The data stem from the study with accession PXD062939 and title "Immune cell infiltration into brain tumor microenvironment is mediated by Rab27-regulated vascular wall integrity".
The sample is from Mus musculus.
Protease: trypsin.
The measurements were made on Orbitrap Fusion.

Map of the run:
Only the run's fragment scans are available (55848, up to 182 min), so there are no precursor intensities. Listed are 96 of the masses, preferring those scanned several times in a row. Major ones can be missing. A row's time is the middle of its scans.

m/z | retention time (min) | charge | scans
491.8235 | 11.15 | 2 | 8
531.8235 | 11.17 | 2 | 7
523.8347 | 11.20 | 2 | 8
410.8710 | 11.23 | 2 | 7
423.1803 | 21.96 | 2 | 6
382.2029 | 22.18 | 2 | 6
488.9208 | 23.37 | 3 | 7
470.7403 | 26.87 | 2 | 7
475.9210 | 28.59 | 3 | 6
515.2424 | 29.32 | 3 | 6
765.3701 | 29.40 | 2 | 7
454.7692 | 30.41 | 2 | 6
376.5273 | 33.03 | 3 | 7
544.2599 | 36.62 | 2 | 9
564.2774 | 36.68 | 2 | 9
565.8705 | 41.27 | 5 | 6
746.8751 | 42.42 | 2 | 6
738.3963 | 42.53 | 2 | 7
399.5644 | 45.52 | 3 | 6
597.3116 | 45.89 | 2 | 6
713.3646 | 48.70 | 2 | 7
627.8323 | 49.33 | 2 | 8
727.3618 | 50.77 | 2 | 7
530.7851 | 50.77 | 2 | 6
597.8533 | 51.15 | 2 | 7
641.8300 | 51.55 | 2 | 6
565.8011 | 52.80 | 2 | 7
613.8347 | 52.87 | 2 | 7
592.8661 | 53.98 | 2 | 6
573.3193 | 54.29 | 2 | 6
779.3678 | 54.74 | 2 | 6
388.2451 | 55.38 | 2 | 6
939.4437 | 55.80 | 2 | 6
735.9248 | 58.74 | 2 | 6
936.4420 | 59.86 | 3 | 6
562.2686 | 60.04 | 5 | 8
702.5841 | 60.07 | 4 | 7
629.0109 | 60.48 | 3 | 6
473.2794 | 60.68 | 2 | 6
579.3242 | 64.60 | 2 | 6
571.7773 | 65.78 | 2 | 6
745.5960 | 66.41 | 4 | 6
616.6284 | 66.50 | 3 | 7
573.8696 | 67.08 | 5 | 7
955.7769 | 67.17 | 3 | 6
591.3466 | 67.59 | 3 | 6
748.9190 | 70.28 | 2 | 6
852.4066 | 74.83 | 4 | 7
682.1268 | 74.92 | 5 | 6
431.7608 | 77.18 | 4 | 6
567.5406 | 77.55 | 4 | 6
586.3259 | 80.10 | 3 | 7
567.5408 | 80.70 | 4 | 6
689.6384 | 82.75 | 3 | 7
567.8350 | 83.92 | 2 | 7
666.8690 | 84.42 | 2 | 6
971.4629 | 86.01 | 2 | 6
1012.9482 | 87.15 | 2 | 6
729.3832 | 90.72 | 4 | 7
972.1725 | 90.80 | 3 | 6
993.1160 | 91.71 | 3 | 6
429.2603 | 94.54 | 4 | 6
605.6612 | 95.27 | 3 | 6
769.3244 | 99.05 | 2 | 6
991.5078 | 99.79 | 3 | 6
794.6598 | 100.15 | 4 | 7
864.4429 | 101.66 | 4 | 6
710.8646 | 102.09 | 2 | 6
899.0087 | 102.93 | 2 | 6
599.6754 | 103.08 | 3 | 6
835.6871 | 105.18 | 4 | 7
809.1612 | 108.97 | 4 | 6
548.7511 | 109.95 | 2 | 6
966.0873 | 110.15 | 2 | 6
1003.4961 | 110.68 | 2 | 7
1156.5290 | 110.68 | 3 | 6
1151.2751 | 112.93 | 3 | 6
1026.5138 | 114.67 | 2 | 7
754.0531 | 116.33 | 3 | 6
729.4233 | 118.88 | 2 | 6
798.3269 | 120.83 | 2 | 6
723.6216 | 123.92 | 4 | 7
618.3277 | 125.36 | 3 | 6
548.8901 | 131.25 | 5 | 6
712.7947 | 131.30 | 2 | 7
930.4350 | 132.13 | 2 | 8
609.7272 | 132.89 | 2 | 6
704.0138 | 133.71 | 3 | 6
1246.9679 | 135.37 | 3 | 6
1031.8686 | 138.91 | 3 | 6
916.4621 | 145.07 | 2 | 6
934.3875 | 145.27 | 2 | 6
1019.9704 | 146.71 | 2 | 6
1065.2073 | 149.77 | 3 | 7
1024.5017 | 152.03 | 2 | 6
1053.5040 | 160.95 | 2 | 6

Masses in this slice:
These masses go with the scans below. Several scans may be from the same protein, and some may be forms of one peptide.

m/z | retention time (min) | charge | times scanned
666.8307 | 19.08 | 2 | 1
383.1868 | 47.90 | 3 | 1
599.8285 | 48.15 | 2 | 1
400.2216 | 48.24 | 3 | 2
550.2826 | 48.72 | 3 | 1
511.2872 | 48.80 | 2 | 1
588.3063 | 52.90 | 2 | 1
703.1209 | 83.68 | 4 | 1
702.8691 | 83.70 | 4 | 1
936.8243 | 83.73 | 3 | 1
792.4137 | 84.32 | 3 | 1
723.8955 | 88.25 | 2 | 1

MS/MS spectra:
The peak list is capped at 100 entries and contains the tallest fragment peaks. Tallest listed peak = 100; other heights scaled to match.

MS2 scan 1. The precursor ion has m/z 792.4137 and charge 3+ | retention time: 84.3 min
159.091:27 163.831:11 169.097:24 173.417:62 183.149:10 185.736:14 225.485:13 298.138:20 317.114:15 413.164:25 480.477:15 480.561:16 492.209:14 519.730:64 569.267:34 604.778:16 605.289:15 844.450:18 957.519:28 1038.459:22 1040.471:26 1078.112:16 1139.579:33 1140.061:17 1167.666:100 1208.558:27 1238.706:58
Rank 1: PAEDLC[+58.0055]TLHVAPILDNQAVAVK
Reliability: 90%
From: Podocalyxin (Podxl, Q9R0M4)
Matched peaks:
169.097,b(2)+
298.138,b(3)+
413.164,b(4)+
519.730,b(9)++
569.267,b(10)++
604.778,b(11)++
844.450,y(8)+
957.519,y(9)+
1038.459,b(9)+
1139.579,y(21)++
1167.666,y(11)+
1208.558,b(11)+
1238.706,y(12)+

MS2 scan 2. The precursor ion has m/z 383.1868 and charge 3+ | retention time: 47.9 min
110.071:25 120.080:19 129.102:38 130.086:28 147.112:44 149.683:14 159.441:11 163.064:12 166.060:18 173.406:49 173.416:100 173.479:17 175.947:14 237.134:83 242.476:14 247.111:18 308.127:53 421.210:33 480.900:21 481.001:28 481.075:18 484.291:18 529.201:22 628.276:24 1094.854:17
Rank 1: VHFEDVLC[+58.0055]K
Reliability: 90%
From: Protein Niban 2 (Niban2, Q8R1F1)
Matched peaks:
110.071,Imm-H
120.080,Imm-F
129.102,y(1)-H2O+
130.086,y(1)-NH3+
147.112,y(1)+
237.134,b(2)+
308.127,y(2)+
421.210,y(3)+
529.201,internal-HFED
628.276,b(5)+

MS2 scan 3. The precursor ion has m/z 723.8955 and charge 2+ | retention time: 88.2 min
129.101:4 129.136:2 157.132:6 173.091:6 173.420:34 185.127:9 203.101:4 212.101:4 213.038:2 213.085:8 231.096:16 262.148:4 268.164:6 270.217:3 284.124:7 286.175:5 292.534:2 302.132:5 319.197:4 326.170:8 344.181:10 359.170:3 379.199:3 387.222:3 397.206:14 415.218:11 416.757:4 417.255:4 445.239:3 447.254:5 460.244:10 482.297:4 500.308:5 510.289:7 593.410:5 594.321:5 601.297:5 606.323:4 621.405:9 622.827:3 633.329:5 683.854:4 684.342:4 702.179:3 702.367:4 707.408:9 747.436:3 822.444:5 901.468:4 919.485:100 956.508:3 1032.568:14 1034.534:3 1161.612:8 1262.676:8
Rank 1: LATELPDLFQTAK
Reliability: 99%
From: Tight junction protein 2 (Tjp2, Q9Z0U1)
Matched peaks:
129.101,y(1)-H2O+
157.132,a(2)+
173.091,internal-AT
185.127,b(2)+
203.101,internal-TE-CO
213.085,internal-PD
231.096,internal-TE
268.164,b(3)-H2O+
284.124,internal-ATE-H2O
286.175,b(3)+
302.132,internal-ATE
319.197,y(3)+
326.170,internal-LPD
344.181,internal-TEL
387.222,a(4)+
397.206,b(4)-H2O+
415.218,b(4)+
447.254,y(4)+
460.244,y(8)++
510.289,b(5)-H2O+
594.321,y(5)+
601.297,internal-PDLFQ
622.827,y(11)-H2O++
707.408,y(6)+
822.444,y(7)+
901.468,y(8)-H2O+
919.485,y(8)+
1032.568,y(9)+
1161.612,y(10)+
1262.676,y(11)+

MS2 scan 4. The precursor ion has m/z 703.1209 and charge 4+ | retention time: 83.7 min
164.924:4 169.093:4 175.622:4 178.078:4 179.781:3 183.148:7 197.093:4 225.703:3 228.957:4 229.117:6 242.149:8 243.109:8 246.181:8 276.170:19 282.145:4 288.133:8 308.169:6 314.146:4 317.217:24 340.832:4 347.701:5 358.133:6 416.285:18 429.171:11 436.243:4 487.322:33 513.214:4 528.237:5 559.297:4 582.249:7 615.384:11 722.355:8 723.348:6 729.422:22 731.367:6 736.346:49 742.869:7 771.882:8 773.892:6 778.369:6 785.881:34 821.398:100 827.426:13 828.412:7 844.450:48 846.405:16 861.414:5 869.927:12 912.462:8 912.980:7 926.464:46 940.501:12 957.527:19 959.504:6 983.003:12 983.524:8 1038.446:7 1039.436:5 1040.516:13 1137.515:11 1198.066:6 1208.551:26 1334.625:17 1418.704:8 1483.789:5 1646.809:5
Rank 1: ASFKPAEDLC[+58.0055]TLHVAPILDNQAVAVK via the M+1 peak
Reliability: 90%
From: Podocalyxin (Podxl, Q9R0M4)
Matched peaks:
229.117,internal-DL
242.149,internal-AVA
243.109,internal-NQ
246.181,y(2)+
276.170,internal-FK
288.133,b(3)-H2O+
308.169,internal-HVA
314.146,internal-NQA
317.217,y(3)+
358.133,internal-DNQ
416.285,y(4)+
429.171,internal-DNQA
487.322,y(5)+
513.214,internal-C[+58.0055]TLH
615.384,y(6)+
729.422,y(7)+
731.367,b(7)+
736.346,b(13)++
785.881,b(14)++
821.398,b(15)++
827.426,y(8)-NH3+
844.450,y(8)+
861.414,b(16)-NH3++
869.927,b(16)++
926.464,b(17)++
940.501,y(9)-NH3+
957.527,y(9)+
983.003,b(18)++
1040.516,b(19)++
1334.625,b(12)+

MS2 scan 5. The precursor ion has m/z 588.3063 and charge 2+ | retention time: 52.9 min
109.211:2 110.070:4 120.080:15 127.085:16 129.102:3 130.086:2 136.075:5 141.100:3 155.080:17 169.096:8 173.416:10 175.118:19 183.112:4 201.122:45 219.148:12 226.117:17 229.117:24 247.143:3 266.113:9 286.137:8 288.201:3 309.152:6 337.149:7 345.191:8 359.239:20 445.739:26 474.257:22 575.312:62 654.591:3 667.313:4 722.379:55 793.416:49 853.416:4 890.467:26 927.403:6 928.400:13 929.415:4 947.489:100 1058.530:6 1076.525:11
Rank 1: VEGPAFTDAIR
Reliability: 99%
From: Protein Niban 2 (Niban2, Q8R1F1)
Matched peaks:
120.080,Imm-F
127.085,internal-GP-CO
141.100,internal-PA-CO
155.080,internal-GP
169.096,internal-PA
175.118,y(1)+
201.122,a(2)+
226.117,internal-GPA
229.117,b(2)+
286.137,b(3)+
288.201,y(2)+
359.239,y(3)+
445.739,y(8)++
575.312,y(5)+
722.379,y(6)+
793.416,y(7)+
890.467,y(8)+
947.489,y(9)+
1058.530,y(10)-H2O+
1076.525,y(10)+

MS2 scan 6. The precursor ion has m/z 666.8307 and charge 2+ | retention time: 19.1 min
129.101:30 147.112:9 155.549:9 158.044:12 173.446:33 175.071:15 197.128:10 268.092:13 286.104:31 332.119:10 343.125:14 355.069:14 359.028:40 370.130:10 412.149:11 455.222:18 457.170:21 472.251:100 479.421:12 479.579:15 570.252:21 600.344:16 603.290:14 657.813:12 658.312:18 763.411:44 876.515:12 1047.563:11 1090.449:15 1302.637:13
Rank 1: [Formyl]-EQGNIYKPNNK
Reliability: 90%
From: Caveolin-1 (Cav1, P49817)
Matched peaks:
129.101,y(1)-H2O+
147.112,y(1)+
158.044,b(1)+
268.092,b(2)-H2O+
286.104,b(2)+
343.125,b(3)+
455.222,y(4)-NH3+
457.170,b(4)+
472.251,y(4)+
570.252,b(5)+
600.344,y(5)+
658.312,prec-NH3++
763.411,y(6)+
1047.563,y(9)+

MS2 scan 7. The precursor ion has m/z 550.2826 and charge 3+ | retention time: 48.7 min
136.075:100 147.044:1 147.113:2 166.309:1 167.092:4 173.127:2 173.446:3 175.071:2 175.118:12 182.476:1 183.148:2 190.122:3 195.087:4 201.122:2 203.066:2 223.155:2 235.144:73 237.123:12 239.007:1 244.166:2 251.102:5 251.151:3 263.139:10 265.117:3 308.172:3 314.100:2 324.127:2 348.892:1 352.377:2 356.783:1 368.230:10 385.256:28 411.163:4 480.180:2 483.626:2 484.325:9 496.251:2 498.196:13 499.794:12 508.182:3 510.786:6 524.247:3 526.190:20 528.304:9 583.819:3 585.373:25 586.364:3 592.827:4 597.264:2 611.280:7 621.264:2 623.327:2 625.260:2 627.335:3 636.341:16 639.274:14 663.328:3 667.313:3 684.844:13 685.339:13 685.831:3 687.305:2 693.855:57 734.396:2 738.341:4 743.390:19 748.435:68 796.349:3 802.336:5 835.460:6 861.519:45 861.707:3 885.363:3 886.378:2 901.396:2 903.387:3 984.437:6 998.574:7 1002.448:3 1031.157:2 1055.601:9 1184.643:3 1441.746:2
Rank 1: YVDSEGHLYTVPIR
Reliability: 99%
From: Caveolin-1 (Cav1, P49817)
Matched peaks:
136.075,Imm-Y
167.092,internal-GH-CO
173.127,internal-TV-CO
175.071,internal-DS-CO
175.118,y(1)+
195.087,internal-GH
201.122,internal-TV
203.066,internal-DS
223.155,internal-HL-CO
235.144,a(2)+
237.123,internal-YT-CO
251.151,internal-HL
263.139,b(2)+
265.117,internal-YT
308.172,internal-GHL
368.230,y(3)-NH3+
385.256,y(3)+
411.163,internal-SEGH
484.325,y(4)+
499.794,y(8)++
528.304,y(9)++
583.819,y(10)-H2O++
585.373,y(5)+
592.827,y(10)++
627.335,y(11)-H2O++
636.341,y(11)++
684.844,y(12)-H2O++
685.339,y(12)-NH3++
693.855,y(12)++
743.390,y(13)++
748.435,y(6)+
861.519,y(7)+
998.574,y(8)+
1055.601,y(9)+
1184.643,y(10)+

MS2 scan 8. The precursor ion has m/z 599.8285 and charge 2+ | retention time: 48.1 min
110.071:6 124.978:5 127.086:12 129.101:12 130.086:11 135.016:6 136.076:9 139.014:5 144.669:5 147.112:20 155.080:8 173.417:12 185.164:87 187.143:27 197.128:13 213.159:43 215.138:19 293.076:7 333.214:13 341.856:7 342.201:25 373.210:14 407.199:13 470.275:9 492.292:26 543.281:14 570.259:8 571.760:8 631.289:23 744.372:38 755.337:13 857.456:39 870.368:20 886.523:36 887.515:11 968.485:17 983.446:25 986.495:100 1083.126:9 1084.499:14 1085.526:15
Rank 1: LVELLC[+58.0055]HSVK
Reliability: 90%
From: Podocalyxin (Podxl, Q9R0M4)
Matched peaks:
110.071,Imm-H
129.101,y(1)-H2O+
130.086,y(1)-NH3+
147.112,y(1)+
185.164,a(2)+
213.159,b(2)+
333.214,y(3)+
342.201,b(3)+
470.275,y(4)+
543.281,y(9)++
631.289,y(5)+
744.372,y(6)+
857.456,y(7)+
968.485,y(8)-H2O+
986.495,y(8)+

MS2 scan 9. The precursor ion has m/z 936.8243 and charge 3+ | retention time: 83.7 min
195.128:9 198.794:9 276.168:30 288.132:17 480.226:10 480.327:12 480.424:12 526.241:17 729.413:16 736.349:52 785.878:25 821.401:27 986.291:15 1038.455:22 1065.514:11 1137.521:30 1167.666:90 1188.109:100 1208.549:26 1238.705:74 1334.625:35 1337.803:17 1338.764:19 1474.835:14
Relative to scan 1, the neutral mass is about 433.23 Da heavier. The peaks in common include scan 1's y(11)+ and y(12)+. Moved by the same mass, divided by the ion's charge: scan 1's b(9)++ to 736.349 (b(13)++ here), b(10)++ to 785.878 (b(14)++ here), b(11)++ to 821.401 (b(15)++ here).
Rank 1: ASFKPAEDLC[+58.0055]TLHVAPILDNQAVAVK
Reliability: 60%
Also possible: other, probability 40%
From: Podocalyxin (Podxl, Q9R0M4), if the peptide is right
Matched peaks:
276.168,internal-FK
288.132,b(3)-H2O+
729.413,y(7)+
736.349,b(13)++
785.878,b(14)++
821.401,b(15)++
1167.666,y(11)+
1188.109,y(22)++
1238.705,y(12)+
1334.625,b(12)+
1474.835,y(14)+

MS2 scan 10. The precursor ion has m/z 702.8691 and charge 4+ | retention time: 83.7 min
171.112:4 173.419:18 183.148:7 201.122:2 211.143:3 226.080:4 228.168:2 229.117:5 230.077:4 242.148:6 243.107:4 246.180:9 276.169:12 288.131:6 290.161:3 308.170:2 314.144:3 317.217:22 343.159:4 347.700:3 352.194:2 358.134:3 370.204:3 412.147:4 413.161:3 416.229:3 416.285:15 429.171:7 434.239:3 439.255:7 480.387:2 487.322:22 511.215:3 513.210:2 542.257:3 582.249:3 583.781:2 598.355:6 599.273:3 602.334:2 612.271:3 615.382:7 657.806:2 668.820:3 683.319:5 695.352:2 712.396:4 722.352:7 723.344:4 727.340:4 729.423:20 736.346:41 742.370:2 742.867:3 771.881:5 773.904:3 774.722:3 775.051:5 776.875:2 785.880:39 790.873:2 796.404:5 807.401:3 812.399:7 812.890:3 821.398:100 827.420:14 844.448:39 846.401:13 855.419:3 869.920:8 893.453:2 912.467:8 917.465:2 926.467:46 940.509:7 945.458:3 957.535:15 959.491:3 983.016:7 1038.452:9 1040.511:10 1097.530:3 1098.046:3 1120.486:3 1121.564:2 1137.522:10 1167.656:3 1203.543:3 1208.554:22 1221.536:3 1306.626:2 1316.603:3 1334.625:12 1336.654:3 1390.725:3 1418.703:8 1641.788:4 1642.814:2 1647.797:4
Relative to scan 1, the neutral mass is about 433.23 Da heavier. Shared peaks include that scan's y(8)+, y(9)+ and y(11)+. Shifted by that mass, divided by the ion's charge: that scan's b(2)+ to 602.334 (b(6)+ here), b(4)+ to 846.401 (b(8)+ here), b(9)++ to 736.346 (b(13)++ here), b(10)++ to 785.880 (b(14)++ here), b(11)+ to 1641.788 (b(15)+ here).
Rank 1: ASFKPAEDLC[+58.0055]TLHVAPILDNQAVAVK
Reliability: 90%
From: Podocalyxin (Podxl, Q9R0M4)
Matched peaks:
171.112,internal-VA
183.148,internal-PI-CO
201.122,internal-DL-CO
211.143,internal-PI
228.168,y(2)-H2O+
229.117,internal-DL
230.077,internal-DN
242.148,internal-AVA
243.107,internal-NQ
246.180,y(2)+
276.169,internal-FK
288.131,b(3)-H2O+
308.170,internal-HVA
314.144,internal-NQA
317.217,y(3)+
343.159,internal-LDN
352.194,internal-TLH
358.134,internal-DNQ
416.229,b(4)-H2O+
416.285,y(4)+
429.171,internal-DNQA
434.239,b(4)+
439.255,internal-PILD
487.322,y(5)+
513.210,internal-C[+58.0055]TLH
598.355,y(6)-NH3+
602.334,b(6)+
615.382,y(6)+
712.396,y(7)-NH3+
727.340,b(13)-H2O++
729.423,y(7)+
736.346,b(13)++
774.722,b(21)+++
775.051,b(21)+++ isotope
776.875,b(14)-H2O++
785.880,b(14)++
812.399,b(15)-H2O++
812.890,b(15)-NH3++
821.398,b(15)++
827.420,y(8)-NH3+
844.448,y(8)+
846.401,b(8)+
869.920,b(16)++
917.465,b(17)-H2O++
926.467,b(17)++
940.509,y(9)-NH3+
957.535,y(9)+
959.491,b(9)+
983.016,b(18)++
1040.511,b(19)++
1097.530,b(20)++
1120.486,b(10)+
1167.656,y(11)+
1203.543,b(11)-H2O+
1221.536,b(11)+
1306.626,a(12)+
1316.603,b(12)-H2O+
1334.625,b(12)+
1641.788,b(15)+

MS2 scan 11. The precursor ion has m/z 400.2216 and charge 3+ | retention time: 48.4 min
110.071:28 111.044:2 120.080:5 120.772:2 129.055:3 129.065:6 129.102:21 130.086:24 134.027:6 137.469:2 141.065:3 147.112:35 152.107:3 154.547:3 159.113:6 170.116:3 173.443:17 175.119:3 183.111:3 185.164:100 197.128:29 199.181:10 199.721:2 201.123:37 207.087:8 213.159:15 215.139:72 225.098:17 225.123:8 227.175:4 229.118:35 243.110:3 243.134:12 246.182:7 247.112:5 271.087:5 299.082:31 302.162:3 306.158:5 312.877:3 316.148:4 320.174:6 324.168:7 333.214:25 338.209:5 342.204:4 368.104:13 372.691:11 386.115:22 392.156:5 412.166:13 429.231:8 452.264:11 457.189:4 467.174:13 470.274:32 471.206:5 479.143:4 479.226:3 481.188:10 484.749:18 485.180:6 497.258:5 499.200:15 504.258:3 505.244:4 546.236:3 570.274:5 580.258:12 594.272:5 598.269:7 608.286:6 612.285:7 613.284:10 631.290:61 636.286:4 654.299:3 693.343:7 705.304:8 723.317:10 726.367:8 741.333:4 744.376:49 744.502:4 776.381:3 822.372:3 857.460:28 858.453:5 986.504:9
Same neutral mass as scan 8, in a different charge state and at about the same time. Shared peaks include that scan's b(3)+, y(1)+, y(3)+, y(4)+, y(5)+, y(6)+, y(7)+ and y(8)+.
Rank 1: LVELLC[+58.0055]HSVK
Reliability: 90%
From: Podocalyxin (Podxl, Q9R0M4)
Matched peaks:
110.071,Imm-H
129.102,y(1)-H2O+
130.086,y(1)-NH3+
147.112,y(1)+
185.164,a(2)+
199.181,internal-LL-CO
201.123,internal-VE-CO
207.087,internal-HS-H2O
213.159,b(2)+
215.139,internal-EL-CO
225.098,internal-HS
225.123,internal-EL-H2O
227.175,internal-LL
229.118,internal-VE
243.134,internal-EL
246.182,y(2)+
271.087,internal-C[+58.0055]H-CO
299.082,internal-C[+58.0055]H
306.158,internal-HSV-H2O
316.148,y(5)++
324.168,internal-HSV
333.214,y(3)+
342.204,b(3)+
368.104,internal-C[+58.0055]HS-H2O
372.691,y(6)++
386.115,internal-C[+58.0055]HS
412.166,internal-LC[+58.0055]H
429.231,y(7)++
452.264,y(4)-H2O+
470.274,y(4)+
484.749,y(8)-H2O++
485.180,internal-C[+58.0055]HSV
499.200,internal-LC[+58.0055]HS
613.284,y(5)-H2O+
631.290,y(5)+
726.367,y(6)-H2O+
744.376,y(6)+
857.460,y(7)+
986.504,y(8)+

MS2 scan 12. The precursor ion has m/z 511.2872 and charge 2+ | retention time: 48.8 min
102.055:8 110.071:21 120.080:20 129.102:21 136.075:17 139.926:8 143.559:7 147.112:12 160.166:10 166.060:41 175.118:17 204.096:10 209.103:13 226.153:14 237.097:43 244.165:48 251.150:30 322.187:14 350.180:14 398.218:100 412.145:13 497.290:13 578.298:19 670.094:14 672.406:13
Rank 1: [Formyl]-HALLDVTPK
Reliability: 85%
Also possible: other, probability 15%
From: Tight junction protein 2 (Tjp2, Q9Z0U1)
Matched peaks:
110.071,Imm-H
129.102,y(1)-H2O+
147.112,y(1)+
166.060,b(1)+
209.103,a(2)+
226.153,y(2)-H2O+
237.097,b(2)+
244.165,y(2)+
322.187,a(3)+
350.180,b(3)+
578.298,b(5)+

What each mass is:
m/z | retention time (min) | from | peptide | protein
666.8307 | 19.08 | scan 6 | [Formyl]-EQGNIYKPNNK | Cav1
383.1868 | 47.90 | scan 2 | VHFEDVLC[+58.0055]K | Niban2
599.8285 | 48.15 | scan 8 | LVELLC[+58.0055]HSVK | Podxl
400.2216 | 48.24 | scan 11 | LVELLC[+58.0055]HSVK | Podxl
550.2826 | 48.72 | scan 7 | YVDSEGHLYTVPIR | Cav1
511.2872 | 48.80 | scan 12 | [Formyl]-HALLDVTPK | Tjp2
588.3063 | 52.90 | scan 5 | VEGPAFTDAIR | Niban2
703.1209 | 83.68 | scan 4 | ASFKPAEDLC[+58.0055]TLHVAPILDNQAVAVK via the M+1 peak | Podxl
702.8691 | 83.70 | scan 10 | ASFKPAEDLC[+58.0055]TLHVAPILDNQAVAVK | Podxl
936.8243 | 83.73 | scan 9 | ASFKPAEDLC[+58.0055]TLHVAPILDNQAVAVK (uncertain) | Podxl, if the peptide is right
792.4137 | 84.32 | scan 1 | PAEDLC[+58.0055]TLHVAPILDNQAVAVK | Podxl
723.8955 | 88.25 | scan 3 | LATELPDLFQTAK | Tjp2

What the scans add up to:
- Scans 1, 4, 8, 10 and 11: 3 peptides of Podocalyxin (Podxl, Q9R0M4). These scans cover residues 321-356 of its 503 residues. Scan 9 may belong here too.
- Scans 2 and 5: 2 peptides of Protein Niban 2 (Niban2, Q8R1F1). These scans cover residues 204-214 and 285-293 of its 749 residues.
- Scans 3 and 12: 2 peptides of Tight junction protein 2 (Tjp2, Q9Z0U1). These scans cover residues 729-741 and 770-778 of its 1167 residues.
- Scans 6 and 7: 2 peptides of Caveolin-1 (Cav1, P49817). These scans cover residues 6-30 of its 178 residues.